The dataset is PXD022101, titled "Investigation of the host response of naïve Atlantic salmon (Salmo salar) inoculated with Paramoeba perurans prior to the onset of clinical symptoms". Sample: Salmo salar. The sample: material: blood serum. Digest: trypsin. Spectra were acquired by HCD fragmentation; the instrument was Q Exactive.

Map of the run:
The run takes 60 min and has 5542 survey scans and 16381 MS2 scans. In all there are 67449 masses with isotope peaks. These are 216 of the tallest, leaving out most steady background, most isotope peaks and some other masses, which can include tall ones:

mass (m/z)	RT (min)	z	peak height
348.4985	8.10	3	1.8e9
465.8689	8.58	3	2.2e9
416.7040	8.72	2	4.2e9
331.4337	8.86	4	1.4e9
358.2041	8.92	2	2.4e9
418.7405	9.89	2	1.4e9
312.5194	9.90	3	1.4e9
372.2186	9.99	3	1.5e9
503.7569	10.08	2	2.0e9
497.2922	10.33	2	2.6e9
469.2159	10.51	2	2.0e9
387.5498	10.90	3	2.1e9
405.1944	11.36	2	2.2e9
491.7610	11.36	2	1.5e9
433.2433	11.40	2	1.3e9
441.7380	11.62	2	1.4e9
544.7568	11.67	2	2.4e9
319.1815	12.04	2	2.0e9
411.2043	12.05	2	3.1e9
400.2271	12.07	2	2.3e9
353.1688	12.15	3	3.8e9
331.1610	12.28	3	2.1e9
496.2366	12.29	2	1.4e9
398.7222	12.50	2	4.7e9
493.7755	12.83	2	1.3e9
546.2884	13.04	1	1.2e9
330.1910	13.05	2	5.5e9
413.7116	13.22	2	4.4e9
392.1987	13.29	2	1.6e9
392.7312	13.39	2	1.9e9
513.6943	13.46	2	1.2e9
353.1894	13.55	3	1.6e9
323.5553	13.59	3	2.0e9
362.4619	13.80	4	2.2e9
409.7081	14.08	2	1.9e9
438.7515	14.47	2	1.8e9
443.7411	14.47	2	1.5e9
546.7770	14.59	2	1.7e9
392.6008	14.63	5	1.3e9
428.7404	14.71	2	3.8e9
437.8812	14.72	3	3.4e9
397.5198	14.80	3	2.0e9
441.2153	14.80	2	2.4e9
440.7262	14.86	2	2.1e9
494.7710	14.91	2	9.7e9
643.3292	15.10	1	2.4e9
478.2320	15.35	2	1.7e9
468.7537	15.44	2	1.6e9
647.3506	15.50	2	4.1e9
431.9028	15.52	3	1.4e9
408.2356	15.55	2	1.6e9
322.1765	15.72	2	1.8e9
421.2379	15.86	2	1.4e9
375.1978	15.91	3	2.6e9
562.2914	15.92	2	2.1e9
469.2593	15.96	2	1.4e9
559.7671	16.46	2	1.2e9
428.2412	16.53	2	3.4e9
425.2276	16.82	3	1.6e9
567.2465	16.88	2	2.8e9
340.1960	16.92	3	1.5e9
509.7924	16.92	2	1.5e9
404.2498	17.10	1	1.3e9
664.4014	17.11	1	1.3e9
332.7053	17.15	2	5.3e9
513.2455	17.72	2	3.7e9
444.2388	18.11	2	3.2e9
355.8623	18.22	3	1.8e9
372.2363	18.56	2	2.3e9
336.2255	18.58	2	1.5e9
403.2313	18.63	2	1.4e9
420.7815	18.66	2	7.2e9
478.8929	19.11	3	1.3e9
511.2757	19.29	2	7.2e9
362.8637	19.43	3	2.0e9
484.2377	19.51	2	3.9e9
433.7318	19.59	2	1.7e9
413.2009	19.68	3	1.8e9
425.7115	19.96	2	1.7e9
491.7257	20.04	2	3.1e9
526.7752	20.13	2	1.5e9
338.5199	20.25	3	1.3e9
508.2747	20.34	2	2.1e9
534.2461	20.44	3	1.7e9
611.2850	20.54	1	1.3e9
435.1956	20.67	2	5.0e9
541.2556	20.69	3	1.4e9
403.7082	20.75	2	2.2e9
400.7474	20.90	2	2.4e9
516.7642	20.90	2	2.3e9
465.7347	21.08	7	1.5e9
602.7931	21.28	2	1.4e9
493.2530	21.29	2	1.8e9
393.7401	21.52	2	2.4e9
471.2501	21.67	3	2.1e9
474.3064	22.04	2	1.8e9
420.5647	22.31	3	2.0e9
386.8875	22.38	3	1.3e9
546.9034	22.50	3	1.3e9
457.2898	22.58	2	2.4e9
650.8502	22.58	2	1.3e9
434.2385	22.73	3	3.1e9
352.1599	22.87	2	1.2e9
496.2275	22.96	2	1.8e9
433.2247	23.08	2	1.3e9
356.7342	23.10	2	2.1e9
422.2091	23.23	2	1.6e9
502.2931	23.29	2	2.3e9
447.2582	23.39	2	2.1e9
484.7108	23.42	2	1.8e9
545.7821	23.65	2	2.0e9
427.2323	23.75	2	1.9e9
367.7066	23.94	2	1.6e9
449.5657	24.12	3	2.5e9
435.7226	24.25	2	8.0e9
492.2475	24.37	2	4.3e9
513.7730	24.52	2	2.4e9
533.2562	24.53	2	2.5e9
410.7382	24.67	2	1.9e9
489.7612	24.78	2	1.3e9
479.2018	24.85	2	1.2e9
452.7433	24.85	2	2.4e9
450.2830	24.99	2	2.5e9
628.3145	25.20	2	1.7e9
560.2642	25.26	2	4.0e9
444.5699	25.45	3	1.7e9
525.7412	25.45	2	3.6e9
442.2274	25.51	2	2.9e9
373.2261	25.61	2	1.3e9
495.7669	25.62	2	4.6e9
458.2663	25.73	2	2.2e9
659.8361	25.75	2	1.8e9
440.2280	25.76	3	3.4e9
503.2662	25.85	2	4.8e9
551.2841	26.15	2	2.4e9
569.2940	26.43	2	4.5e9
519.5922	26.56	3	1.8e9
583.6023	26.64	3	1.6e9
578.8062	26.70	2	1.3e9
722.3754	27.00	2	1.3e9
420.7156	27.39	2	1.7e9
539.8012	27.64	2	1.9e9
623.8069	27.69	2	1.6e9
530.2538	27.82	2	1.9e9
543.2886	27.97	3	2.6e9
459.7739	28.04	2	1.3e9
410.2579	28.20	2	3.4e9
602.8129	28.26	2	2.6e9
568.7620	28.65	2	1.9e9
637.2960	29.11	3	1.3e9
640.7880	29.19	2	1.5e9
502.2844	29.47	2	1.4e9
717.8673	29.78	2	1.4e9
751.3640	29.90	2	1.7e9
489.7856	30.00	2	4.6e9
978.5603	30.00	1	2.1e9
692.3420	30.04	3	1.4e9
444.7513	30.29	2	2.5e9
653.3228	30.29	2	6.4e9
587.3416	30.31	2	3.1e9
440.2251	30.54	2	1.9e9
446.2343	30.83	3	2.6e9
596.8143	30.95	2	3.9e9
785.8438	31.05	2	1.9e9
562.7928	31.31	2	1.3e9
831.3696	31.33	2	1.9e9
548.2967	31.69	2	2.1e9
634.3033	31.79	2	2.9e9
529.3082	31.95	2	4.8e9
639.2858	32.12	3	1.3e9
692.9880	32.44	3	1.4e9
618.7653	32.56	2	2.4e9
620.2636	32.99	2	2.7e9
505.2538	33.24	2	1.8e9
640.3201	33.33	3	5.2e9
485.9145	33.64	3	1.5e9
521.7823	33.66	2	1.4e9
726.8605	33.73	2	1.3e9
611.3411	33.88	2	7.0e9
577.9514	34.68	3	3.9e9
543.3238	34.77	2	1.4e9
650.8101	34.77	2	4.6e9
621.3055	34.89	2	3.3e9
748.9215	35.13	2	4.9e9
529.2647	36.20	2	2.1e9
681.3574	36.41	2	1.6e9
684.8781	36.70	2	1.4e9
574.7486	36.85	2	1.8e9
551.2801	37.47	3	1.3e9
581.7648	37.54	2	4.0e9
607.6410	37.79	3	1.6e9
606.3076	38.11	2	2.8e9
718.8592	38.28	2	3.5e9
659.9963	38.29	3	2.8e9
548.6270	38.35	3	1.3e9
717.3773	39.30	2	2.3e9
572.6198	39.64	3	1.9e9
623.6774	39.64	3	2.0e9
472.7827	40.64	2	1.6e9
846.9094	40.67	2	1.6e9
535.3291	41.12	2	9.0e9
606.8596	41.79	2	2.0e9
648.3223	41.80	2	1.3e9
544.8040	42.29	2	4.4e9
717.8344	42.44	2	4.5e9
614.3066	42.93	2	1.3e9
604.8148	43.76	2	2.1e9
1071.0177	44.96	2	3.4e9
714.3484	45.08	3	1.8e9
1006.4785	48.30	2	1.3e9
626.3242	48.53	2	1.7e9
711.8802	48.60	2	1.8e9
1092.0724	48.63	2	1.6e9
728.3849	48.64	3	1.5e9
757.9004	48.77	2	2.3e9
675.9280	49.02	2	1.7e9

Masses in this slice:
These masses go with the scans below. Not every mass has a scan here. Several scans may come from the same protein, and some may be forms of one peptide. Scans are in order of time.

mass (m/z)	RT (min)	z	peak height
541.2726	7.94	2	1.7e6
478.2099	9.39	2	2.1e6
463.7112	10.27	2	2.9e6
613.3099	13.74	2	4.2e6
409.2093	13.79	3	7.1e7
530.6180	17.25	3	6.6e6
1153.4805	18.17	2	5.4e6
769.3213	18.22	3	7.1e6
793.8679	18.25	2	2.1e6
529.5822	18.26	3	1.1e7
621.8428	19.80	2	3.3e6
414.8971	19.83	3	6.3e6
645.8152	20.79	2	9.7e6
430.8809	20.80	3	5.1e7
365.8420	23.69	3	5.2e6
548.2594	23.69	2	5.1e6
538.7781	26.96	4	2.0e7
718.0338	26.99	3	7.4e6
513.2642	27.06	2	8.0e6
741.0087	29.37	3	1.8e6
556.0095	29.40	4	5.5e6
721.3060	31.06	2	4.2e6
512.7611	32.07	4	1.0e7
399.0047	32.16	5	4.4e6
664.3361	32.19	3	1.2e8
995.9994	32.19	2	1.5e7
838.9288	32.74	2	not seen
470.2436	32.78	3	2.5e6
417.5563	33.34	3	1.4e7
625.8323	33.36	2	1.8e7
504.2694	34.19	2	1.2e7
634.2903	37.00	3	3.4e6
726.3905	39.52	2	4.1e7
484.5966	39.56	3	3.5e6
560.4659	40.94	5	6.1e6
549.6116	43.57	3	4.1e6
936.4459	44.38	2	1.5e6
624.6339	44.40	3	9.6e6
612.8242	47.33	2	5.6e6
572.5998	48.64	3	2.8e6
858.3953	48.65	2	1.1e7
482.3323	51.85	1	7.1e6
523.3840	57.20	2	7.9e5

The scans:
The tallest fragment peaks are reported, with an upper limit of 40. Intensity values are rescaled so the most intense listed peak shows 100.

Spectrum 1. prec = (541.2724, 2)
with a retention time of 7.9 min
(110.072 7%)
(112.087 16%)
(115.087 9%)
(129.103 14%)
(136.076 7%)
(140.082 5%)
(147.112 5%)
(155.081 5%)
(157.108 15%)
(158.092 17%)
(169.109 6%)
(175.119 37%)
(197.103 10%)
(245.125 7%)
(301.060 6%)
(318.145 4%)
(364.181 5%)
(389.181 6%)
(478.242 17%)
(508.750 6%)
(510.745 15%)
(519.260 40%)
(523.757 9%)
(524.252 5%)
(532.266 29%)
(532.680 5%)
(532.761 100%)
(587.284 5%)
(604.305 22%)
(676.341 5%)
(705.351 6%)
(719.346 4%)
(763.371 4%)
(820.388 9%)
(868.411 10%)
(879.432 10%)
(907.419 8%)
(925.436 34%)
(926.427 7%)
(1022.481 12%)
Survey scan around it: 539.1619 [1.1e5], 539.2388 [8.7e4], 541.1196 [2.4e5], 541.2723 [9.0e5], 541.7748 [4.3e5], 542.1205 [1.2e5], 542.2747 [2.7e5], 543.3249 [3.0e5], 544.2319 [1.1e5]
Fragment ions:
175.12 → y1 +R
604.31 → y6
705.35 → y7 +T
868.41 → y8 +Y
925.44 → y9 +G
478.24 → b4
676.34 → b6 +PT
763.37 → b7 +S
820.39 → b8 +G
907.42 → b9 +S
157.11 → y1-H2O
158.09 → y1-NH3
245.13 → y2-NH3
389.18 → y4-NH3
587.28 → y6-NH3
197.10 → b2-NH3
879.43 → a9
532.27 → prec-H2O++
532.76 → prec-NH3++
112.09 → imm(R-NH3)
136.08 → imm(Y)
Candidate: RGYTPTSGSR (confidence 99%)
Source protein: Beta-2-glycoprotein 1 (LOC106564885, A0A1S3L7B6)

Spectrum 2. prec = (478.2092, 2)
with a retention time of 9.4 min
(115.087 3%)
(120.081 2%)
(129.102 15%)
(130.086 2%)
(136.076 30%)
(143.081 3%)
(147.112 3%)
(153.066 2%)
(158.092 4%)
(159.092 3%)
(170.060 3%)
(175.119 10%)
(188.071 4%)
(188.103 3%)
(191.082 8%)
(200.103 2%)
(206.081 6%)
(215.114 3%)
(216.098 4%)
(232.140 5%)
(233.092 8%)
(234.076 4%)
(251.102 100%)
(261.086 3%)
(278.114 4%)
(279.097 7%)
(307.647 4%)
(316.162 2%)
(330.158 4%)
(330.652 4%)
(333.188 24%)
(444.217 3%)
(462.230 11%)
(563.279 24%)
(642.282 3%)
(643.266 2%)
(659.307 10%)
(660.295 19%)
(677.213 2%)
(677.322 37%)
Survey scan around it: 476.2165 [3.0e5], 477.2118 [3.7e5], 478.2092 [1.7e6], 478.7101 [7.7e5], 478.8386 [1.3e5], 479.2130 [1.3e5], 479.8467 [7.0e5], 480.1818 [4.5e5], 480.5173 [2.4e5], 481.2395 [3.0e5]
Fragment ions:
175.12 → y1 +R
232.14 → y2 +G
333.19 → y3 +T
462.23 → y4 +E
563.28 → y5 +T
677.32 → y6 +N
279.10 → b2 +DY
158.09 → y1-NH3
215.11 → y2-NH3
316.16 → y3-NH3
444.22 → y4-H2O
659.31 → y6-H2O
660.30 → y6-NH3
330.16 → y6-H2O++
330.65 → y6-NH3++
261.09 → b2-H2O
251.10 → a2
188.10 → int(NT-CO)
216.10 → int(NT)
278.11 → int(YN)
136.08 → imm(Y)
Candidate: DYNTETGR (confidence 99%)
Source protein: Complement C1q subcomponent subunit C (c1qc, A0ABM3CI90)

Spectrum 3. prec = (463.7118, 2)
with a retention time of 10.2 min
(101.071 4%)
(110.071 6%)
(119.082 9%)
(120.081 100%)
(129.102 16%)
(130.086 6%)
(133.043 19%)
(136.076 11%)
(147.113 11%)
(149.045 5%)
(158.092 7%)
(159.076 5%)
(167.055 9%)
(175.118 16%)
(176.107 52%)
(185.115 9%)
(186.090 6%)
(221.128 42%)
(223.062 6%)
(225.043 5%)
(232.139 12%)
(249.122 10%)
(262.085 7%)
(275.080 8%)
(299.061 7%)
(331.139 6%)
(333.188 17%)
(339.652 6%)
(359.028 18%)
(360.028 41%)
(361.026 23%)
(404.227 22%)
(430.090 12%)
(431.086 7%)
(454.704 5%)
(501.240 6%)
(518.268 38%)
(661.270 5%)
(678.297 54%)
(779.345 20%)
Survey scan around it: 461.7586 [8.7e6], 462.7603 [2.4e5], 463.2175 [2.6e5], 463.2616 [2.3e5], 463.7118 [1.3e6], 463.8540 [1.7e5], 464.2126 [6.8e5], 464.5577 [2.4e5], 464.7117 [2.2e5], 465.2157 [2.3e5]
Fragment ions:
175.12 → y1 +R
232.14 → y2 +G
333.19 → y3 +T
404.23 → y4 +A
518.27 → y5 +N
678.30 → y6 +C[+57.0215]
339.65 → y6++
779.35 → y7 +T
249.12 → b2 +FT
158.09 → y1-NH3
501.24 → y5-NH3
661.27 → y6-NH3
331.14 → y6-NH3++
221.13 → a2
454.70 → prec-H2O++
159.08 → int(TG)
262.09 → int(TC[+57.0215])
275.08 → int(C[+57.0215]N)
120.08 → imm(F)
133.04 → imm(C(cam))
Candidate: FTC[+57.0215]NATGR (confidence 99%)
Source protein: Complement component C8 alpha chain (c8a, A0A1S3LZ65)

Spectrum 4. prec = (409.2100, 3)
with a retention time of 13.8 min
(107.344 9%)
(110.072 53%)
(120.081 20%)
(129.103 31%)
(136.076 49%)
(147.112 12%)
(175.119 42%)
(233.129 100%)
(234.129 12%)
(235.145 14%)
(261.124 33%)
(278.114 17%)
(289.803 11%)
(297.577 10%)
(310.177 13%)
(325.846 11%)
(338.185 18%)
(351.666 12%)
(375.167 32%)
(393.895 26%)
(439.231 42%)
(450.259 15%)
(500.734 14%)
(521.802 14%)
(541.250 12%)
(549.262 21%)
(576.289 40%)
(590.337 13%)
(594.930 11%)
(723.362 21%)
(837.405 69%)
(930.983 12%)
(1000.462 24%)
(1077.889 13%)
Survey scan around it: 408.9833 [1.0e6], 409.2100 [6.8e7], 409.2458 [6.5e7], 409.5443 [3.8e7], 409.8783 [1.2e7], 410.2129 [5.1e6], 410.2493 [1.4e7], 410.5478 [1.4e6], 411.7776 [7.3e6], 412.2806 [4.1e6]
Fragment ions:
175.12 → y1 +R
338.19 → y2 +Y
439.23 → y3 +T
576.29 → y4 +H
723.36 → y5 +F
837.41 → y6 +N
1000.46 → y7 +Y
500.73 → y7++
549.26 → y8++ +P
233.13 → int(PY-CO)
261.12 → int(PY)
278.11 → int(YN)
375.17 → int(PYN)
110.07 → imm(H)
120.08 → imm(F)
136.08 → imm(Y)
Candidate: KPYNFHTYR (confidence 99%)
Source protein: Complement component C8 alpha chain (c8a, A0A1S3LZ65)

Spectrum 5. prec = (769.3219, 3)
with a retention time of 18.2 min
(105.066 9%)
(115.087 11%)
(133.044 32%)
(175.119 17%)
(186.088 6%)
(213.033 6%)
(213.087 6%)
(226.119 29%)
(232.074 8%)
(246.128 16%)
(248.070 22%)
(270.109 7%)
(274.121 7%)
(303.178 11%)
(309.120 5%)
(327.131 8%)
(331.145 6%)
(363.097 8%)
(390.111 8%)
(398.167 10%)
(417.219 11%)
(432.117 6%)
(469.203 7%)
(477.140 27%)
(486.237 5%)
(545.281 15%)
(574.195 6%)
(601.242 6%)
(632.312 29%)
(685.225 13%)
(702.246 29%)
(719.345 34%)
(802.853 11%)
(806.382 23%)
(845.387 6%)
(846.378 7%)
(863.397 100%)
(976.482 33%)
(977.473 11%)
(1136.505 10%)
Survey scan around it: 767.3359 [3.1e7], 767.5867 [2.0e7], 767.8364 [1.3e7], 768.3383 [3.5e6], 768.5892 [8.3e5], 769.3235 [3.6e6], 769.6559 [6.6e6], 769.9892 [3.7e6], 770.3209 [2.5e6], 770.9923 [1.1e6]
Fragment ions:
175.12 → y1 +R
303.18 → y2 +Q
417.22 → y3 +N
545.28 → y4 +Q
632.31 → y5 +S
719.35 → y6 +S
806.38 → y7 +S
863.40 → y8 +G
976.48 → y9 +L
1136.51 → y10 +C[+57.0215]
802.85 → y16++
248.07 → b2 +SC[+57.0215]
363.10 → b3 +D
477.14 → b4 +N
574.20 → b5 +P
702.25 → b6 +Q
845.39 → y8-H2O
846.38 → y8-NH3
685.23 → b6-NH3
186.09 → int(GGA)
213.09 → int(PD)
226.12 → int(PQ)
232.07 → int(AC[+57.0215])
246.13 → int(C[+57.0215]L-CO)
270.11 → int(PDG)
274.12 → int(C[+57.0215]L)
327.13 → int(DNP)
331.15 → int(C[+57.0215]LG)
390.11 → int(C[+57.0215]DN)
398.17 → int(QPDG)
469.20 → int(PDGGAA)
133.04 → imm(C(cam))
Candidate: SC[+57.0215]DNPQPDGGAAC[+57.0215]LGSSSQNQR (confidence 99%)
Source protein: Complement component C8 alpha chain (c8a, A0A1S3LZ65)

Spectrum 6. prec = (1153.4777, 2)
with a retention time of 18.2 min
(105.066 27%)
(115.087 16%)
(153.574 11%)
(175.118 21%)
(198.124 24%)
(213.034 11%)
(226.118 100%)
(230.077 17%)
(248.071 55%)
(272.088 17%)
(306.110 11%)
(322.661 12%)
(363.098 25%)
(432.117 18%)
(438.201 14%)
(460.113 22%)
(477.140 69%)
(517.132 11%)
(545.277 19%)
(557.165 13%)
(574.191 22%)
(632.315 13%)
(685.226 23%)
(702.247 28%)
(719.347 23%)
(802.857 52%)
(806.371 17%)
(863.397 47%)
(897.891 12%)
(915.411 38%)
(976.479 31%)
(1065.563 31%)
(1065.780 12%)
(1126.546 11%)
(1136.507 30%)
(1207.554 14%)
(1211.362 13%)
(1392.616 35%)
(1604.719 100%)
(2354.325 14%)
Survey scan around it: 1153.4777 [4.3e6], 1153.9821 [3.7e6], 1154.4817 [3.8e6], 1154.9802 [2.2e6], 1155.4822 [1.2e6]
Same neutral mass as scan 5, at another charge and at about the same time. The peaks in common include that scan's y4, y5, y6, y7, y8, y9, y10 and y16++.
Fragment ions:
175.12 → y1 +R
545.28 → y4 +QNQ
632.32 → y5 +S
719.35 → y6 +S
806.37 → y7 +S
863.40 → y8 +G
976.48 → y9 +L
1136.51 → y10 +C[+57.0215]
1207.55 → y11 +A
1392.62 → y14 +GGA
1604.72 → y16 +PD
802.86 → y16++
915.41 → y18++ +PQ
248.07 → b2 +SC[+57.0215]
363.10 → b3 +D
477.14 → b4 +N
574.19 → b5 +P
702.25 → b6 +Q
460.11 → b4-NH3
557.17 → b5-NH3
685.23 → b6-NH3
198.12 → int(PQ-CO)
226.12 → int(PQ)
230.08 → int(DN)
438.20 → int(PQPD)
Candidate: SC[+57.0215]DNPQPDGGAAC[+57.0215]LGSSSQNQR (confidence 99%)
Source protein: Complement component C8 alpha chain (c8a, A0A1S3LZ65)

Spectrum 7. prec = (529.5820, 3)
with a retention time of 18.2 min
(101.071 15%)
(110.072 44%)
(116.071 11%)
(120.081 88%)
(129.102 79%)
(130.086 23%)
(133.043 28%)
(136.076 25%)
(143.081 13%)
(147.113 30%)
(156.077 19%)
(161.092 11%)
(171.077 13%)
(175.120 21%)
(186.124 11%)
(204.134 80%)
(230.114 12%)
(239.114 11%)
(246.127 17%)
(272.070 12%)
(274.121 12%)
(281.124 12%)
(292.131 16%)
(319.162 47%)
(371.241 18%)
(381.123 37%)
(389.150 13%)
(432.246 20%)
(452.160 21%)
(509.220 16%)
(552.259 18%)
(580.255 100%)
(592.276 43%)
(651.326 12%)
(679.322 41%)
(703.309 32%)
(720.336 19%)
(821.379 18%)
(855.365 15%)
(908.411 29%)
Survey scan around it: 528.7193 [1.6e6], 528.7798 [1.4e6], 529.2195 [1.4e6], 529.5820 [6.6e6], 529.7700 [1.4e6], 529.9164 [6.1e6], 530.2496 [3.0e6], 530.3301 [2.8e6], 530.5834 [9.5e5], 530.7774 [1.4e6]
Fragment ions:
147.11 → y1 +K
204.13 → y2 +G
319.16 → y3 +D
432.25 → y4 +I
592.28 → y5 +C[+57.0215]
720.34 → y6 +Q
821.38 → y7 +T
908.41 → y8 +S
509.22 → b4
580.26 → b5 +A
679.32 → b6 +V
129.10 → y1-H2O
130.09 → y1-NH3
186.12 → y2-H2O
703.31 → y6-NH3
552.26 → a5
651.33 → a6
230.11 → int(TQ)
246.13 → int(C[+57.0215]I-CO)
274.12 → int(C[+57.0215]I)
292.13 → int(GYA)
381.12 → int(C[+57.0215]GY)
389.15 → int(C[+57.0215]ID)
452.16 → int(C[+57.0215]GYA)
101.07 → imm(Q)
133.04 → imm(C(cam))
136.08 → imm(Y)
Candidate: KC[+57.0215]GYAVSTQC[+57.0215]IDGK (confidence 99%)
Source protein: Beta-2-glycoprotein 1 (LOC106564885, A0A1S3L7B6)

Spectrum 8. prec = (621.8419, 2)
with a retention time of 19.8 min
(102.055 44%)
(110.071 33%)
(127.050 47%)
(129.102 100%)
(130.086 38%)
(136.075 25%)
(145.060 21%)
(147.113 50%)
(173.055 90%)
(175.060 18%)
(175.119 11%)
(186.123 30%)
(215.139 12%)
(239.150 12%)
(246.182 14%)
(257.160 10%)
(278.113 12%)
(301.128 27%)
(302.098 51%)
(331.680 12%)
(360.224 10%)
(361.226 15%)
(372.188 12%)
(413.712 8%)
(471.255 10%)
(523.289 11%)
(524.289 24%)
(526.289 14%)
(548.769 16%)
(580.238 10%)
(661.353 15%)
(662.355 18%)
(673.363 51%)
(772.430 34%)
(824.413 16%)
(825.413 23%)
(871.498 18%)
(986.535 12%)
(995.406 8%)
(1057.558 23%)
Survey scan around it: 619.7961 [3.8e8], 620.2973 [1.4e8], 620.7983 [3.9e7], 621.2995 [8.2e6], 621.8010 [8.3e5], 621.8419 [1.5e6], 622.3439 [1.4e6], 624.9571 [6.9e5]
Fragment ions:
175.12 → y1 +R
673.36 → y7
772.43 → y8 +V
871.50 → y9 +V
1057.56 → y11 +AD
186.12 → b2 +GK
257.16 → b3 +A
372.19 → b4 +D
471.26 → b5 +V
239.15 → b3-H2O
102.06 → imm(E)
Candidate: GKADVVGAEALGR (confidence 99%)
Source protein: Hemoglobin subunit alpha (hba, P11251) (or a close relative)

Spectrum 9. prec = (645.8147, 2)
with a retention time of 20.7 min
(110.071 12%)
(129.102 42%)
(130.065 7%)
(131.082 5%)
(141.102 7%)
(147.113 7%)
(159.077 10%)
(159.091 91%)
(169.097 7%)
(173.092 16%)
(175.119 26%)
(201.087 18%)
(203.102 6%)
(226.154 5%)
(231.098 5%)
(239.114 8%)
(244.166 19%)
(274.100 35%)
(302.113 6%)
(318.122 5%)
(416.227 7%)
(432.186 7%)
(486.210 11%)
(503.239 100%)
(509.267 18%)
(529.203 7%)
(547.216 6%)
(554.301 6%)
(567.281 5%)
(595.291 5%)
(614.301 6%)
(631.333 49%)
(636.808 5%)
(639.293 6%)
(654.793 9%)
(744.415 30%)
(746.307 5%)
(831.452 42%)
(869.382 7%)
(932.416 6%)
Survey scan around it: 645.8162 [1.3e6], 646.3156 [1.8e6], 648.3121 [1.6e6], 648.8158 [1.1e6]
Fragment ions:
175.12 → y1 +R
503.24 → y4 +PAC[+57.0215]
631.33 → y5 +K
744.42 → y6 +I
831.45 → y7 +S
416.23 → y7++
509.27 → y8++ +W
595.29 → y10++ +GD
159.08 → b2 +TG
274.10 → b3 +D
547.22 → b5 +WS
318.12 → y2-NH3
486.21 → y4-NH3
614.30 → y5-NH3
529.20 → b5-H2O
131.08 → a2
636.81 → prec-H2O++
141.10 → int(PA-CO)
169.10 → int(PA)
226.15 → int(KP)
302.11 → int(DW)
159.09 → imm(W)
Candidate: TGDWSIKPAC[+57.0215]R (confidence 99%)
Source protein: Beta-2-glycoprotein 1 (LOC106564885, A0A1S3L7B6)

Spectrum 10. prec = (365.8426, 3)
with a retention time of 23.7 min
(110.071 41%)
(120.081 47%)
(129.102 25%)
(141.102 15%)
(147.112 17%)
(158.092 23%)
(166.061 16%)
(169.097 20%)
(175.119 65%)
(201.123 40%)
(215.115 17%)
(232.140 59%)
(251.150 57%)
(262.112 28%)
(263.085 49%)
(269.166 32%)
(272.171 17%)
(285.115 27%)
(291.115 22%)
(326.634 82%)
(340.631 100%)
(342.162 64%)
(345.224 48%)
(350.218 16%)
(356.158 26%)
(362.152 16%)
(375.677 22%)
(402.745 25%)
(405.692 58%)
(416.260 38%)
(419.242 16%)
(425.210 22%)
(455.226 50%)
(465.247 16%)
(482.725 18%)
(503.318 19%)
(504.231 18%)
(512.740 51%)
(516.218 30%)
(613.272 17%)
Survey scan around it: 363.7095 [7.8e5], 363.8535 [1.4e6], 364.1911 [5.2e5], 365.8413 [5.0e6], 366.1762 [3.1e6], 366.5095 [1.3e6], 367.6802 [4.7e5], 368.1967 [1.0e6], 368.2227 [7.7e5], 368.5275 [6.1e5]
Fragment ions:
175.12 → y1 +R
232.14 → y2 +G
345.22 → y3 +L
416.26 → y4 +A
356.16 → y7++ +GAE[+37.9469]
405.69 → y8++ +V
455.23 → y9++ +V
512.74 → y10++ +D
342.16 → y10+++
158.09 → y1-NH3
215.12 → y2-NH3
504.23 → y10-NH3++
Candidate: ADVVGAEALGR, carrying a calcium ion in place of two protons (+37.947 Da) at an undetermined site (confidence 90%)
Source protein: Hemoglobin subunit alpha (hba, P11251) (or a close relative)

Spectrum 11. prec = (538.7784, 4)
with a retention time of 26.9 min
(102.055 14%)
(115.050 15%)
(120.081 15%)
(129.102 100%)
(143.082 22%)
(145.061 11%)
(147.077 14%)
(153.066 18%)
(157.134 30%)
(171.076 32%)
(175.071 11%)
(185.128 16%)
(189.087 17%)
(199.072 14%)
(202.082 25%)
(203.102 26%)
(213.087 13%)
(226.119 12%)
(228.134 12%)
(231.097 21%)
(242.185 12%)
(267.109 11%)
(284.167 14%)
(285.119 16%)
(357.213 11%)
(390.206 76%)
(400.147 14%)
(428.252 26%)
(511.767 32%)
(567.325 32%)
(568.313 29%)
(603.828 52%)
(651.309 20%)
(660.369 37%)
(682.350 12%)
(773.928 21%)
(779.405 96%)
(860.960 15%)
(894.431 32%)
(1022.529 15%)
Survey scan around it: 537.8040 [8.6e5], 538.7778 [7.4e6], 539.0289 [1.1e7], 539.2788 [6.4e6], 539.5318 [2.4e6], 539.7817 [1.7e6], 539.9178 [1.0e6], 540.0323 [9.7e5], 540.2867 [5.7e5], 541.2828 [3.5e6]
Fragment ions:
567.33 → y4
284.17 → y4++
682.35 → y5 +D
779.41 → y6 +P
390.21 → y6++
894.43 → y7 +D
1022.53 → y8 +K
511.77 → y8++
568.31 → y9++ +I
603.83 → y10++ +A
660.37 → y11++ +L
773.93 → y14++ +GGL
860.96 → y16++ +SS
115.05 → b2 +GG
202.08 → b3 +S
129.10 → y1-H2O
285.12 → b4-H2O
145.06 → int(GS)
147.08 → int(SS-CO)
157.13 → int(LA-CO)
171.08 → int(ST-H2O)
175.07 → int(SS)
185.13 → int(LA)
189.09 → int(ST)
203.10 → int(TE-CO)
213.09 → int(DP)
228.13 → int(GGL)
231.10 → int(TE)
242.19 → int(IK)
357.21 → int(IKD)
428.25 → int(AIKD)
102.06 → imm(E)
Candidate: GGSTESSGGLLAIKDPDTYRK (confidence 99%)
Source protein: Complement component C8 alpha chain (c8a, A0A1S3LZ65)

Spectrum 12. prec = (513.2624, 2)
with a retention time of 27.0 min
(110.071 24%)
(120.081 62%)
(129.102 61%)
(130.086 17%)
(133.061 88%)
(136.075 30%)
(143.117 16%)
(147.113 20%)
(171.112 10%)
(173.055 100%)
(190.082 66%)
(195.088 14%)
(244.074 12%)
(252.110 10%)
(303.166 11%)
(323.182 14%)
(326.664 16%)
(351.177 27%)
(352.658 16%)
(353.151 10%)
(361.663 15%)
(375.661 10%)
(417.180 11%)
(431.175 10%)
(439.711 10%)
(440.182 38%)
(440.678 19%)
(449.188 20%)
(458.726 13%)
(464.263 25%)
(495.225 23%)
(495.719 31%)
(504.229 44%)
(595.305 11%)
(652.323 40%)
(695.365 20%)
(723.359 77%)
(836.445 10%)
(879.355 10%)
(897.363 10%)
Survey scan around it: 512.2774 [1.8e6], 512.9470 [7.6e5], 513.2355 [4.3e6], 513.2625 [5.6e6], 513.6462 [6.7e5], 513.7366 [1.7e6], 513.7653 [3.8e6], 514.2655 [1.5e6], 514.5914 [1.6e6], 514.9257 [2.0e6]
Fragment ions:
133.06 → y1 +N
190.08 → y2 +G
303.17 → y3 +I
195.09 → b2 +HG
252.11 → b3 +G
351.18 → b4 +V
464.26 → b5 +I
595.31 → b6 +M
652.32 → b7 +G
326.66 → b7++
723.36 → b8 +A
836.45 → b9 +I
173.06 → y2-NH3
323.18 → a4
695.37 → a8
143.12 → int(IG-CO)
171.11 → int(IG)
110.07 → imm(H)
Candidate: HGGVIMGAIGN (confidence 99%)
Source protein: Hemoglobin subunit alpha (hba, P11251) (or a close relative)

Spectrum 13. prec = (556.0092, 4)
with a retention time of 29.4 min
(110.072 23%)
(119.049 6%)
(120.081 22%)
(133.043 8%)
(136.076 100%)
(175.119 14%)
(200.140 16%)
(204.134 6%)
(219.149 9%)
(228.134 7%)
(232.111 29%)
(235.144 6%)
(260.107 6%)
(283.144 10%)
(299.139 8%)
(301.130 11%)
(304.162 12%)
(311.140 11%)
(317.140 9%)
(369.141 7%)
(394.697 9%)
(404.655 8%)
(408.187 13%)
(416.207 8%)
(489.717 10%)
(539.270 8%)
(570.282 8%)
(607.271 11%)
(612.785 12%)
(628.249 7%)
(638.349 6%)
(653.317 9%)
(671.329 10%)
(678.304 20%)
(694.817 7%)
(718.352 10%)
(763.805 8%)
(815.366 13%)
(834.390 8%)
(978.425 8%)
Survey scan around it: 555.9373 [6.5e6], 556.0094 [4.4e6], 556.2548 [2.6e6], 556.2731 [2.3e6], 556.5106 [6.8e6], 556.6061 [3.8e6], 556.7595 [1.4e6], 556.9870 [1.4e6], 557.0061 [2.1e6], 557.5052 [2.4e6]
Fragment ions:
175.12 → y1 +R
304.16 → y2 +E
607.27 → y5 +SSE
678.30 → y6 +A
815.37 → y7 +H
408.19 → y7++
978.43 → y8 +Y
489.72 → y8++
612.79 → y10++ +FV
317.14 → b2 +C[+57.0215]R
416.21 → b3 +V
570.28 → b5 +PG
671.33 → b6 +T
834.39 → b7 +Y
653.32 → b6-H2O
694.82 → b11-H2O++
133.04 → a1
283.14 → int(YF-CO)
301.13 → int(YH)
311.14 → int(YF)
110.07 → imm(H)
120.08 → imm(F)
136.08 → imm(Y)
Candidate: C[+57.0215]RVPGTYYFVYHASSEER (confidence 99%)
Source protein: Complement C1q subcomponent subunit C (c1qc, A0ABM3CI90)

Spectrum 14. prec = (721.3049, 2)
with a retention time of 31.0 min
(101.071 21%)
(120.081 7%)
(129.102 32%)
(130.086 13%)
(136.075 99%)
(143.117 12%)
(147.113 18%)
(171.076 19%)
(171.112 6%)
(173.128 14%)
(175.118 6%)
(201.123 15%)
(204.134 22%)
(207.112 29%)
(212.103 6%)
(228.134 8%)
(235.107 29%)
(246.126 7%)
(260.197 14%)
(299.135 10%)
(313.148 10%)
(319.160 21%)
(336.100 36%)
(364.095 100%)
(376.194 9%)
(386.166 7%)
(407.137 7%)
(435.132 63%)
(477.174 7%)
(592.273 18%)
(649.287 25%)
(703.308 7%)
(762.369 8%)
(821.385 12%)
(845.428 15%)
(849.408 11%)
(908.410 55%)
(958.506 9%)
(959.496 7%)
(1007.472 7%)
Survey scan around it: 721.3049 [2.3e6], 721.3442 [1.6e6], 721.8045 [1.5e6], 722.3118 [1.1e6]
Against scan 7, the neutral mass is about 145.13 Da lighter. Shared peaks include scan 7's y1, y2, y3, y5, y7 and y8. Moved by the same mass: that scan's b4 to 364.10 (b3 here), b5 to 435.13 (b4 here).
Fragment ions:
147.11 → y1 +K
204.13 → y2 +G
319.16 → y3 +D
592.27 → y5 +C[+57.0215]I
821.39 → y7 +TQ
908.41 → y8 +S
1007.47 → y9 +V
364.10 → b3 +C[+39.9949]GY
435.13 → b4 +A
129.10 → y1-H2O
130.09 → y1-NH3
703.31 → y6-NH3
336.10 → a3
407.14 → a4
143.12 → int(AV-CO)
171.11 → int(AV)
207.11 → int(YA-CO)
235.11 → int(YA)
477.17 → int(STQC[+57.0215])
101.07 → imm(Q)
136.08 → imm(Y)
Candidate: C[+39.9949]GYAVSTQC[+57.0215]IDGK (confidence 70%)
Source protein: Beta-2-glycoprotein 1 (LOC106564885, A0A1S3L7B6), if the peptide is right

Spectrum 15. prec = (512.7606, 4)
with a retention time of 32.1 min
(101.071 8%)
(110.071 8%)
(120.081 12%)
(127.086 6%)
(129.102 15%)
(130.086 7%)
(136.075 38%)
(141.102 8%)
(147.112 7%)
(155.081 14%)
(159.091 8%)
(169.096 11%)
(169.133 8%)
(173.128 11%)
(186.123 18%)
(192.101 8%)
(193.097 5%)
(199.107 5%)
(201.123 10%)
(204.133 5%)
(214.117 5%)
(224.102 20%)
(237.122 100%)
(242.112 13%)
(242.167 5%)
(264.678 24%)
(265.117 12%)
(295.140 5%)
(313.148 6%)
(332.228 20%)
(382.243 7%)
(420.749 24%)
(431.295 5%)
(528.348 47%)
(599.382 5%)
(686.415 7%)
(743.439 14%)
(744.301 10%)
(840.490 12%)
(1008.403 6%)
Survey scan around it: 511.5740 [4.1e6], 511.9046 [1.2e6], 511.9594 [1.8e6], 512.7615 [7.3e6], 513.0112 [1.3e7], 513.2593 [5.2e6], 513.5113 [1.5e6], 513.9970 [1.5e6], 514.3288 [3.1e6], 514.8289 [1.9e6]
Fragment ions:
147.11 → y1 +K
332.23 → y2 +K[+57.0215]
431.30 → y3 +V
528.35 → y4 +P
264.68 → y4++
599.38 → y5 +A
686.42 → y6 +S
743.44 → y7 +G
840.49 → y8 +P
420.75 → y8++
265.12 → b2 +TY
129.10 → y1-H2O
130.09 → y1-NH3
237.12 → a2
127.09 → int(PG-CO)
141.10 → int(AP-CO)
155.08 → int(PG)
169.10 → int(AP)
173.13 → int(LS-CO)
201.12 → int(LS)
224.10 → int(SPG-H2O)
242.11 → int(SPG)
313.15 → int(PGSA)
382.24 → int(PVK[+57.0215])
110.07 → imm(H)
120.08 → imm(F)
136.08 → imm(Y)
159.09 → imm(W)
Candidate: TYFSHWADLSPGSAPVK[+57.0215]K (confidence 75%)
Source protein: Hemoglobin subunit alpha (hba, P11251) (or a close relative), if the peptide is right

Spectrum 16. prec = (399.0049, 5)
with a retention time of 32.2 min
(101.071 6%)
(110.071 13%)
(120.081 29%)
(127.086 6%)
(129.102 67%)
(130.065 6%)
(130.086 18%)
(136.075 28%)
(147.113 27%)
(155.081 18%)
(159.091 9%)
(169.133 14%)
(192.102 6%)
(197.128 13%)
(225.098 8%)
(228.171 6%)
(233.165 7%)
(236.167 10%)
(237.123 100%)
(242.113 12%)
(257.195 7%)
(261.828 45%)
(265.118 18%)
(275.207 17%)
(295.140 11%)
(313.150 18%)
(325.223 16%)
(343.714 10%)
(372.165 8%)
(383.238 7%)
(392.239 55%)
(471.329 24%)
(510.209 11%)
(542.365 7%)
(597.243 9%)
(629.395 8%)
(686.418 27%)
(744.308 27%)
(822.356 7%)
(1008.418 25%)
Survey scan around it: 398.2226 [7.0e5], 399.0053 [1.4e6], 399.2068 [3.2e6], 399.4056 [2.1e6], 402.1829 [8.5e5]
Fragment ions:
147.11 → y1 +K
275.21 → y2 +K
471.33 → y4 +PV
236.17 → y4++
542.37 → y5 +A
629.40 → y6 +S
686.42 → y7 +G
343.71 → y7++
392.24 → y8++ +P
261.83 → y8+++
265.12 → b2 +TY
822.36 → b6
1008.42 → b8 +AD
129.10 → y1-H2O
130.09 → y1-NH3
257.20 → y2-H2O
383.24 → y8-H2O++
237.12 → a2
127.09 → int(PG-CO)
155.08 → int(PG)
169.13 → int(PV-CO)
197.13 → int(PV)
225.10 → int(SH)
228.17 → int(VK)
242.11 → int(SPG)
313.15 → int(PGSA)
325.22 → int(PVK)
372.17 → int(FSH)
510.21 → int(HWAD)
110.07 → imm(H)
120.08 → imm(F)
136.08 → imm(Y)
159.09 → imm(W)
Candidate: TYFSHWADLSPGSAPVKK (confidence 99%)
Source protein: Hemoglobin subunit alpha (hba, P11251) (or a close relative)

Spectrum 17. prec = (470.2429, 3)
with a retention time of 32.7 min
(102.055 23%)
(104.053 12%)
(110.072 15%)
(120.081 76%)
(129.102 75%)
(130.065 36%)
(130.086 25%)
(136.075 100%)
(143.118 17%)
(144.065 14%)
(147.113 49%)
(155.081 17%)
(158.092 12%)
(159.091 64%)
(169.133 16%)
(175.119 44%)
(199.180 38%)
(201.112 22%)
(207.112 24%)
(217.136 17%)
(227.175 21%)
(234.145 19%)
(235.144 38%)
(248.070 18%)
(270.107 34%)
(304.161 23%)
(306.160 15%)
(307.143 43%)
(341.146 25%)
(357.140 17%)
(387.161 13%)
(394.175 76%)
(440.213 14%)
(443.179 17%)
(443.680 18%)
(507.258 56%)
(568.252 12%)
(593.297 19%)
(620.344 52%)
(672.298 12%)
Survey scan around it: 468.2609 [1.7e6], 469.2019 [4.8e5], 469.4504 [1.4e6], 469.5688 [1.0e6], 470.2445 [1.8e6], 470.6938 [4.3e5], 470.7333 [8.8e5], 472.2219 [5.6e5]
Fragment ions:
147.11 → y1 +K
307.14 → y2 +C[+57.0215]
394.18 → y3 +S
507.26 → y4 +L
620.34 → y5 +L
129.10 → y1-H2O
130.09 → y1-NH3
672.30 → b7-H2O
235.14 → a2
270.11 → int(PGD)
341.15 → int(PGDA)
357.14 → int(SPGD)
440.21 → int(PGDAV)
136.08 → imm(Y)
Candidate: VYSPGDAVLLSC[+57.0215]K (confidence 90%)
Source protein: Beta-2-glycoprotein 1 (LOC106564885, A0A1S3L7B6)

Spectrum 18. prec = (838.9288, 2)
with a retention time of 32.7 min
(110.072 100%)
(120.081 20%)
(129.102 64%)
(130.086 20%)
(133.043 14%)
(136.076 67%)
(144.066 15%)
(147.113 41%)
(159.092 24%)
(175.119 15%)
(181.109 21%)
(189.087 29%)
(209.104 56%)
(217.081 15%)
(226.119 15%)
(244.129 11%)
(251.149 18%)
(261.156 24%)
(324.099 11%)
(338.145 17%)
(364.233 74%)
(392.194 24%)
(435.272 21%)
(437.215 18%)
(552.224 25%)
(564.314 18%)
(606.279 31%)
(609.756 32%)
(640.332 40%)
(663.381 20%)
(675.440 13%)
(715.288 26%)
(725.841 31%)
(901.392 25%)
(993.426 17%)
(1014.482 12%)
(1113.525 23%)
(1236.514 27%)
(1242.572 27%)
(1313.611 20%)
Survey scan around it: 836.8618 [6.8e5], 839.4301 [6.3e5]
Fragment ions:
147.11 → y1 +K
261.16 → y2 +N
392.19 → y3 +M
552.22 → y4 +C[+57.0215]
715.29 → y5 +Y
901.39 → y7 +SV
1014.48 → y8 +I
1113.53 → y9 +V
1242.57 → y10 +E
1313.61 → y11 +A
725.84 → y12++ +H
364.23 → b3 +ILH
435.27 → b4 +A
564.31 → b5 +E
663.38 → b6 +V
129.10 → y1-H2O
130.09 → y1-NH3
244.13 → y2-NH3
181.11 → int(HA-CO)
209.10 → int(HA)
251.15 → int(LH)
324.10 → int(YC[+57.0215])
338.15 → int(HAE)
437.22 → int(HAEV)
110.07 → imm(H)
133.04 → imm(C(cam))
136.08 → imm(Y)
Candidate: ILHAEVISVYC[+57.0215]MNK (confidence 99%)
Source protein: Beta-2-glycoprotein 1 (LOC106564885, A0A1S3L7B6)

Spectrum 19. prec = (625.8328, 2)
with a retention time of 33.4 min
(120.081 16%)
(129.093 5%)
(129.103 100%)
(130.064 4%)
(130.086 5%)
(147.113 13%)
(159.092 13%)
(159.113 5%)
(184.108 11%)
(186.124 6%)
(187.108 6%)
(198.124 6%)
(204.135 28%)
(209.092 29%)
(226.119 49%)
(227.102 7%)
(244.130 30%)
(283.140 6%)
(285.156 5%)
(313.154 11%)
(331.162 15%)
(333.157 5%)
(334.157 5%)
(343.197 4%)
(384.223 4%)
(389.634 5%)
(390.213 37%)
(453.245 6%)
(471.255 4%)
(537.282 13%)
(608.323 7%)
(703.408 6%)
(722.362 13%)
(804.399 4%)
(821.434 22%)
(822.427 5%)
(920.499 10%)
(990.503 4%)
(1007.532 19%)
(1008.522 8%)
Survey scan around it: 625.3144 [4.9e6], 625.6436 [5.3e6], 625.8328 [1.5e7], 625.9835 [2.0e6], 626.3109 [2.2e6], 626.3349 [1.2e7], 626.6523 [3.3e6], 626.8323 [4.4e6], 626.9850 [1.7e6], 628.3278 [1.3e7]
Fragment ions:
147.11 → y1 +K
204.14 → y2 +G
390.21 → y3 +W
537.28 → y4 +F
608.32 → y5 +A
722.36 → y6 +N
821.43 → y7 +V
920.50 → y8 +V
1007.53 → y9 +S
244.13 → b2 +DK
331.16 → b3 +S
129.10 → y1-H2O
130.09 → y1-NH3
186.12 → y2-H2O
187.11 → y2-NH3
804.40 → y7-NH3
990.50 → y9-NH3
226.12 → b2-H2O
227.10 → b2-NH3
313.15 → b3-H2O
285.16 → int(VNA)
333.16 → int(NAF)
334.16 → int(FW)
384.22 → int(VVNA)
120.08 → imm(F)
159.09 → imm(W)
Candidate: DKSVVNAFWGK (confidence 99%)
Source protein: Hemoglobin subunit alpha (hba, P11251) (or a close relative)

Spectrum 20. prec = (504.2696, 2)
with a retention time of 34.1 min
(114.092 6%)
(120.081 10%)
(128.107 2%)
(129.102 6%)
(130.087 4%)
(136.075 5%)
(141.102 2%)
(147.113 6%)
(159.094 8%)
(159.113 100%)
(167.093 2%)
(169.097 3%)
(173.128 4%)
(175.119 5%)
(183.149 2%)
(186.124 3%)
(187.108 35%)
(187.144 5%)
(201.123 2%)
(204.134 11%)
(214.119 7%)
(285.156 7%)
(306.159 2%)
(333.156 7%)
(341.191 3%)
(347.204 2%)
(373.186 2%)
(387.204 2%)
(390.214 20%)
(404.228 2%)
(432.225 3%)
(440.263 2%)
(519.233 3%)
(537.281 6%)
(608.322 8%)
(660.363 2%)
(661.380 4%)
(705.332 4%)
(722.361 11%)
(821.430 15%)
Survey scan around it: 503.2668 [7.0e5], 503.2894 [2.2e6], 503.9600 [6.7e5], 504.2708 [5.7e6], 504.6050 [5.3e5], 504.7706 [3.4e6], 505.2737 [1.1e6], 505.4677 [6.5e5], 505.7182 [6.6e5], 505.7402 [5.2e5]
Compared with scan 19, this peptide measures about 243.13 Da lighter. Shared peaks include that scan's y1, y2, y3, y4, y5, y6 and y7.
Fragment ions:
147.11 → y1 +K
204.13 → y2 +G
390.21 → y3 +W
537.28 → y4 +F
608.32 → y5 +A
722.36 → y6 +N
821.43 → y7 +V
187.11 → b2 +SV
129.10 → y1-H2O
130.09 → y1-NH3
186.12 → y2-H2O
373.19 → y3-NH3
705.33 → y6-NH3
169.10 → b2-H2O
159.11 → a2
214.12 → int(VN)
285.16 → int(VNA)
333.16 → int(NAF)
432.23 → int(VNAF)
519.23 → int(NAFW)
120.08 → imm(F)
159.09 → imm(W)
Candidate: SVVNAFWGK (confidence 99%)
Source protein: Hemoglobin subunit alpha (hba, P11251) (or a close relative)

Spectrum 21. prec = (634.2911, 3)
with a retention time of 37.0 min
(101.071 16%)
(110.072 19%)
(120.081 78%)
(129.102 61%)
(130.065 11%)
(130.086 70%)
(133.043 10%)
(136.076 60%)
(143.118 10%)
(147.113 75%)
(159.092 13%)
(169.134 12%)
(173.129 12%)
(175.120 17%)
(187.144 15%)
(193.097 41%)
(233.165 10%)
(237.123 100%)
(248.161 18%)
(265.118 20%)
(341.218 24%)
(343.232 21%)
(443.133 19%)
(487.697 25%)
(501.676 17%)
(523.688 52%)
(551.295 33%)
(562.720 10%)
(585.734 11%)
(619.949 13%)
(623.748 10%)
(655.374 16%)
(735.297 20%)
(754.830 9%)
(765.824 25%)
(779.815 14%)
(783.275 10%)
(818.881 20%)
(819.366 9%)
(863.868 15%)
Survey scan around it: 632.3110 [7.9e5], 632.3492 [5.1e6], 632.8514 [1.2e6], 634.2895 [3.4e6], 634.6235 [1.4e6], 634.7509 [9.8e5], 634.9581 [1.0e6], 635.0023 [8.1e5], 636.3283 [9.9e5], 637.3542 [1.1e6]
Fragment ions:
147.11 → y1 +K
343.23 → y3 +PV
655.37 → y7
818.88 → y15++
265.12 → b2 +TY
523.69 → b8++
623.75 → b10++ +LS
779.82 → b14++
129.10 → y1-H2O
130.09 → y1-NH3
735.30 → b13-H2O++
237.12 → a2
110.07 → imm(H)
120.08 → imm(F)
136.08 → imm(Y)
159.09 → imm(W)
Candidate: TYFSHWADLSPGSAPVK with a potassium ion in place of a proton (+37.956 Da); the site is not settled (confidence 40%)
Source protein: Hemoglobin subunit alpha (hba, P11251) (or a close relative), if the peptide is right

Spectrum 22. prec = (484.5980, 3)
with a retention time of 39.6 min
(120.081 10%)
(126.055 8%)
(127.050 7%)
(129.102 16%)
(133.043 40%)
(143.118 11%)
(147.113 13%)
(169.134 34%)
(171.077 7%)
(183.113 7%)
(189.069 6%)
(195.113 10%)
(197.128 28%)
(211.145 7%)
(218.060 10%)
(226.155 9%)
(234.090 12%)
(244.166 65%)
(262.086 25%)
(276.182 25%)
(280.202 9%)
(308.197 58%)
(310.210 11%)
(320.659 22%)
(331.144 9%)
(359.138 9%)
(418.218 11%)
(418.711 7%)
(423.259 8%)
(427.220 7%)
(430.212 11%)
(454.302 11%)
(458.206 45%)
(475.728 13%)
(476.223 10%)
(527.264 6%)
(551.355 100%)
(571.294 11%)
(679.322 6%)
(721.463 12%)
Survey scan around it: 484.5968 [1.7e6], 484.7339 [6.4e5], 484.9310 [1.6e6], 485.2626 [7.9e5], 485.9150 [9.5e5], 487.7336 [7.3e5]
Fragment ions:
147.11 → y1 +K
244.17 → y2 +P
454.30 → y4 +PI
551.36 → y5 +P
276.18 → y5++
721.46 → y7 +GL
262.09 → b2 +C[+57.0215]T
359.14 → b3 +P
458.21 → b4 +V
571.29 → b5 +I
129.10 → y1-H2O
226.16 → y2-H2O
133.04 → a1
234.09 → a2
331.14 → a3
430.21 → a4
169.13 → int(PV-CO)
195.11 → int(PP)
197.13 → int(PV)
211.15 → int(LP)
218.06 → int(C[+57.0215]G)
308.20 → int(LPP)
310.21 → int(PVI)
527.26 → int(PVIC[+57.0215]G)
Candidate: C[+57.0215]TPVIC[+57.0215]GLPPIPK (confidence 99%)
Source protein: Beta-2-glycoprotein 1 (LOC106564885, A0A1S3L7B6)

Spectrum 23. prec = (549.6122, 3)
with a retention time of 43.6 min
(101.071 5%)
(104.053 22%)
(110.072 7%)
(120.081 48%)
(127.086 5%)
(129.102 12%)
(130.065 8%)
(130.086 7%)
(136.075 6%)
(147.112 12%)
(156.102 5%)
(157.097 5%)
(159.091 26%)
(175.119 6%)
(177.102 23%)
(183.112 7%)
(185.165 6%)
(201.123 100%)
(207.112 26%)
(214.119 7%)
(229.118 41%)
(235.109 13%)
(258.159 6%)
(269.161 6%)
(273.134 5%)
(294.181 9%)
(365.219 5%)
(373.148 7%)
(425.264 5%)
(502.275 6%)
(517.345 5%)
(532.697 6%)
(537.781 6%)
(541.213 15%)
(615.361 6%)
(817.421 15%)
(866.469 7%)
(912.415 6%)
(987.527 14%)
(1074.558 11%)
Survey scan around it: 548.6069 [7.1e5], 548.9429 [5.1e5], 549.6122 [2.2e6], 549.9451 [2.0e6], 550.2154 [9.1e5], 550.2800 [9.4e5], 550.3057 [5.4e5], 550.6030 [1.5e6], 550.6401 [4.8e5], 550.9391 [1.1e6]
Fragment ions:
147.11 → y1 +K
294.18 → y2 +F
365.22 → y3 +A
183.11 → y3++
502.28 → y4 +H
615.36 → y5 +L
817.42 → y7 +SD
987.53 → y9 +GL
1074.56 → y10 +S
537.78 → y10++
229.12 → b2 +DL
129.10 → y1-H2O
130.09 → y1-NH3
201.12 → a2
157.10 → int(VG)
214.12 → int(VGG)
104.05 → imm(M)
110.07 → imm(H)
120.08 → imm(F)
Candidate: DLVGGMSGLSDLHAFK (confidence 99%)
Source protein: Hemoglobin subunit alpha (hba, P11251) (or a close relative)

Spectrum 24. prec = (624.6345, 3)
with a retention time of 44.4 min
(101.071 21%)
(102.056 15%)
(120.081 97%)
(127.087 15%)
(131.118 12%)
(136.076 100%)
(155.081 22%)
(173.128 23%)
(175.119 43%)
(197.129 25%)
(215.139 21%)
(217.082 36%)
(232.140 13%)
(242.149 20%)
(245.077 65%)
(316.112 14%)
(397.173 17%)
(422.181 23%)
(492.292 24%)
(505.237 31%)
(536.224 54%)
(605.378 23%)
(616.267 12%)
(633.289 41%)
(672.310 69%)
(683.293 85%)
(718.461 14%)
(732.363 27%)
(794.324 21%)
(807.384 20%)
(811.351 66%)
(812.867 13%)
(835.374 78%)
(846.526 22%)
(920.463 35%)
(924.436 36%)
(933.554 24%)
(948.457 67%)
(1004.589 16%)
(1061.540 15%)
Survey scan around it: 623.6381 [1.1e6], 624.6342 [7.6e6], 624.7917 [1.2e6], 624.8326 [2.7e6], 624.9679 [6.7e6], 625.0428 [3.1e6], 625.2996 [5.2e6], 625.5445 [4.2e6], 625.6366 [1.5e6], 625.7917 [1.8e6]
Fragment ions:
175.12 → y1 +R
422.18 → y3 +SC[+57.0215]
536.22 → y4 +N
683.29 → y5 +F
811.35 → y6 +Q
924.44 → y7 +L
672.31 → b5
835.37 → b6 +Y
948.46 → b7 +L
1061.54 → b8 +L
794.32 → y6-NH3
397.17 → y6-H2O++
920.46 → a7
242.15 → int(LQ)
101.07 → imm(Q)
102.06 → imm(E)
120.08 → imm(F)
136.08 → imm(Y)
Candidate: RAWEEYLLQFNSC[+57.0215]R (confidence 99%)
Source protein: Complement component C8 alpha chain (c8a, A0A1S3LZ65)

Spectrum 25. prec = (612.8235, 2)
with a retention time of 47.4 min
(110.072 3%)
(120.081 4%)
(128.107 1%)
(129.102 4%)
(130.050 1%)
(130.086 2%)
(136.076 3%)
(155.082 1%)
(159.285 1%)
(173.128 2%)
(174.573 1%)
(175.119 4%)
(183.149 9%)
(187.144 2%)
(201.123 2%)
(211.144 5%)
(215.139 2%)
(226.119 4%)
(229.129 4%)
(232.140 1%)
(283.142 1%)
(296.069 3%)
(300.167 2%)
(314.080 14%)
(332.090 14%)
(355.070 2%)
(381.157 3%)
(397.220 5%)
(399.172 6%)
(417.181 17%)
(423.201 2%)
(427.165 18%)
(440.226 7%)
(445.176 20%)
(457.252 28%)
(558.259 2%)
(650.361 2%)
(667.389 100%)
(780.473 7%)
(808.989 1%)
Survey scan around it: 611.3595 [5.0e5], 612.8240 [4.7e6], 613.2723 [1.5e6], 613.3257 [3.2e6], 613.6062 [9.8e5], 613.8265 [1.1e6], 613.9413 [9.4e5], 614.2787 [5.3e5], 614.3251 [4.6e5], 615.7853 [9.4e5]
Fragment ions:
175.12 → y1 +R
232.14 → y2 +G
457.25 → y5 +PGA
667.39 → y7 +PI
780.47 → y8 +L
332.09 → b3 +C[+39.9949]ST
445.18 → b4 +L
558.26 → b5 +L
440.23 → y5-NH3
650.36 → y7-NH3
314.08 → b3-H2O
427.17 → b4-H2O
417.18 → a4
155.08 → int(PG)
183.15 → int(LP-CO)
187.14 → int(TL-CO)
211.14 → int(LP)
215.14 → int(TL)
226.12 → int(PGA)
283.14 → int(PGAG)
Candidate: C[+39.9949]STLLPIPGAGR (confidence 70%)
Source protein: Complement component C8 alpha chain (c8a, A0A1S3LZ65), if the peptide is right

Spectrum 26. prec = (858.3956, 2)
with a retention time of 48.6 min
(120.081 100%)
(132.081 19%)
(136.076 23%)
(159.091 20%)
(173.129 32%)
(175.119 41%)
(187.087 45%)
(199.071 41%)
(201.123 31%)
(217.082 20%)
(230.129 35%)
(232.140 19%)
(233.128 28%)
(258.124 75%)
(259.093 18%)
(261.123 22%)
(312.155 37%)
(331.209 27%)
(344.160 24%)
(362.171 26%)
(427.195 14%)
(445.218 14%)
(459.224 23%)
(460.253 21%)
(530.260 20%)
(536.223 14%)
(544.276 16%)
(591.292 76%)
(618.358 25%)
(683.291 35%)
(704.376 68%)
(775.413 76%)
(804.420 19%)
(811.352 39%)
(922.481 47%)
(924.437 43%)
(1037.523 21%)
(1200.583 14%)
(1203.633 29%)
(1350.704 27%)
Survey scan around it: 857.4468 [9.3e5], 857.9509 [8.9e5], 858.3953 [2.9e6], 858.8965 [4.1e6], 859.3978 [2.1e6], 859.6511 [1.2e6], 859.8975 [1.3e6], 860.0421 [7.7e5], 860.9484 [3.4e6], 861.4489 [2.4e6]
Relative to scan 24, the neutral mass is about 156.11 Da lighter. The peaks in common include that scan's y1, y4, y5, y6 and y7.
Fragment ions:
175.12 → y1 +R
536.22 → y4 +NSC[+57.0215]
683.29 → y5 +F
811.35 → y6 +Q
924.44 → y7 +L
1037.52 → y8 +L
1200.58 → y9 +Y
258.12 → b2 +AW
230.13 → a2
120.08 → imm(F)
136.08 → imm(Y)
159.09 → imm(W)
Candidate: AWEEYLLQFNSC[+57.0215]R (confidence 99%)
Source protein: Complement component C8 alpha chain (c8a, A0A1S3LZ65)

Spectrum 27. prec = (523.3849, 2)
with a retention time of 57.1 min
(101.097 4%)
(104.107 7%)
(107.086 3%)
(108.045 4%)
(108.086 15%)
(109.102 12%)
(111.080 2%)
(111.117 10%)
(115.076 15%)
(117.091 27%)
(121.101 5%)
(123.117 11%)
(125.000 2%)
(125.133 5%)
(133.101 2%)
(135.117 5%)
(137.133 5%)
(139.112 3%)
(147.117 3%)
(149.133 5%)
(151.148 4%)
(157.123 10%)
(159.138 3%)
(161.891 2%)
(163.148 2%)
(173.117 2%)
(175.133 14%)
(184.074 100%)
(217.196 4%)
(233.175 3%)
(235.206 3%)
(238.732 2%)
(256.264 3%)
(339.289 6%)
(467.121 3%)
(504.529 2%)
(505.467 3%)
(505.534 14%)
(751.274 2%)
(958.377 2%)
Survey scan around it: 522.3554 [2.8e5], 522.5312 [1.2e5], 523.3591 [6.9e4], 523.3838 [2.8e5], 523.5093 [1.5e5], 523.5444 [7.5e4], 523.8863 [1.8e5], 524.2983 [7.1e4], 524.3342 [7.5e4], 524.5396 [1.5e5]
Fragment ions: -
Candidate: no confident match

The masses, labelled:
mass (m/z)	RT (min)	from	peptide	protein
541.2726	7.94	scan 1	RGYTPTSGSR	Beta-2-glycoprotein 1 (A0A1S3L7B6)
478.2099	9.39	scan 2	DYNTETGR	c1qc
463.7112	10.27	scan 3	FTC[+57.0215]NATGR	c8a
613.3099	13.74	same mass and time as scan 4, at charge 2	KPYNFHTYR	c8a
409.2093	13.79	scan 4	KPYNFHTYR	c8a
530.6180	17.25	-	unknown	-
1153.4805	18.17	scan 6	SC[+57.0215]DNPQPDGGAAC[+57.0215]LGSSSQNQR	c8a
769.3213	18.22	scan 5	SC[+57.0215]DNPQPDGGAAC[+57.0215]LGSSSQNQR	c8a
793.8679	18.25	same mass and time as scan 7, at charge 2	KC[+57.0215]GYAVSTQC[+57.0215]IDGK	Beta-2-glycoprotein 1 (A0A1S3L7B6)
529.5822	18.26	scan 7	KC[+57.0215]GYAVSTQC[+57.0215]IDGK	Beta-2-glycoprotein 1 (A0A1S3L7B6)
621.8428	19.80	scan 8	GKADVVGAEALGR	hba (or a close relative)
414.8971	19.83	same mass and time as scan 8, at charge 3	GKADVVGAEALGR	hba (or a close relative)
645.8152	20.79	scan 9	TGDWSIKPAC[+57.0215]R	Beta-2-glycoprotein 1 (A0A1S3L7B6)
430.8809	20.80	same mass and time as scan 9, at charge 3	TGDWSIKPAC[+57.0215]R	Beta-2-glycoprotein 1 (A0A1S3L7B6)
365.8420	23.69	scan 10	ADVVGAEALGR plus a calcium ion in place of two protons (+37.947 Da), site not determined	hba (or a close relative)
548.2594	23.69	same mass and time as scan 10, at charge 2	ADVVGAEALGR and a calcium ion in place of two protons (+37.947 Da), position not fixed by the fragments	hba (or a close relative)
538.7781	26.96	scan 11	GGSTESSGGLLAIKDPDTYRK	c8a
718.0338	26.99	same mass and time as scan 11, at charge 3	GGSTESSGGLLAIKDPDTYRK	c8a
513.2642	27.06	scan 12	HGGVIMGAIGN	hba (or a close relative)
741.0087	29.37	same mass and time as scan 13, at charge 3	C[+57.0215]RVPGTYYFVYHASSEER	c1qc
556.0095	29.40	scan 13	C[+57.0215]RVPGTYYFVYHASSEER	c1qc
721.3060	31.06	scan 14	C[+39.9949]GYAVSTQC[+57.0215]IDGK (uncertain)	Beta-2-glycoprotein 1 (A0A1S3L7B6), if the peptide is right
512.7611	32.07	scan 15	TYFSHWADLSPGSAPVK[+57.0215]K (uncertain)	hba (or a close relative), if the peptide is right
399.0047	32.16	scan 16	TYFSHWADLSPGSAPVKK	hba (or a close relative)
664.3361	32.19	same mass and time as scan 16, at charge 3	TYFSHWADLSPGSAPVKK	hba (or a close relative)
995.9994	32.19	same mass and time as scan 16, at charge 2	TYFSHWADLSPGSAPVKK	hba (or a close relative)
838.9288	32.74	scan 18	ILHAEVISVYC[+57.0215]MNK	Beta-2-glycoprotein 1 (A0A1S3L7B6)
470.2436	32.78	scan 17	VYSPGDAVLLSC[+57.0215]K	Beta-2-glycoprotein 1 (A0A1S3L7B6)
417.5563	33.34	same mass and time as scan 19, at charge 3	DKSVVNAFWGK	hba (or a close relative)
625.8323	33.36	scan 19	DKSVVNAFWGK	hba (or a close relative)
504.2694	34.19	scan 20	SVVNAFWGK	hba (or a close relative)
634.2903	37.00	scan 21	TYFSHWADLSPGSAPVK with a potassium ion in place of a proton (+37.956 Da); the site is not settled (only a guess)	hba (or a close relative), if the peptide is right
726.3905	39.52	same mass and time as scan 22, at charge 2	C[+57.0215]TPVIC[+57.0215]GLPPIPK	Beta-2-glycoprotein 1 (A0A1S3L7B6)
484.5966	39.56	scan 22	C[+57.0215]TPVIC[+57.0215]GLPPIPK	Beta-2-glycoprotein 1 (A0A1S3L7B6)
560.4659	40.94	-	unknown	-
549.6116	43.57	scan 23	DLVGGMSGLSDLHAFK	hba (or a close relative)
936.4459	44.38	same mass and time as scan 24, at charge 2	RAWEEYLLQFNSC[+57.0215]R	c8a
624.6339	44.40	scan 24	RAWEEYLLQFNSC[+57.0215]R	c8a
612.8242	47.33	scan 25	C[+39.9949]STLLPIPGAGR (uncertain)	c8a, if the peptide is right
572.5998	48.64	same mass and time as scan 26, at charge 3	AWEEYLLQFNSC[+57.0215]R	c8a
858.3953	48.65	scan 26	AWEEYLLQFNSC[+57.0215]R	c8a
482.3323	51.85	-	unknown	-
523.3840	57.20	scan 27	unknown	-

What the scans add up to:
- Scans 1, 7, 9, 17, 18 and 22: 6 peptides of Beta-2-glycoprotein 1 (LOC106564885, A0A1S3L7B6). These scans cover residues 42-64, 139-151, 253-263, 292-305 and 308-321 of its 351 residues. Scan 14 may belong here too.
- Scans 2 and 13: 2 peptides of Complement C1q subcomponent subunit C (c1qc, A0ABM3CI90). These scans cover residues 145-152 and 155-172 of its 242 residues.
- Scans 3, 4, 5, 6, 11, 24 and 26: 6 peptides of Complement component C8 alpha chain (c8a, A0A1S3LZ65). These scans cover residues 132-139, 240-248, 456-476, 517-530 and 593-614 of its 615 residues. Scan 25 may belong here too.
- Scans 8, 10, 12, 16, 19, 20 and 23: 7 peptides of Hemoglobin subunit alpha (hba, P11251). These scans cover residues 7-17, 20-32, 42-70 and 77-92 of its 143 residues. Scans 15 and 21 may belong here too.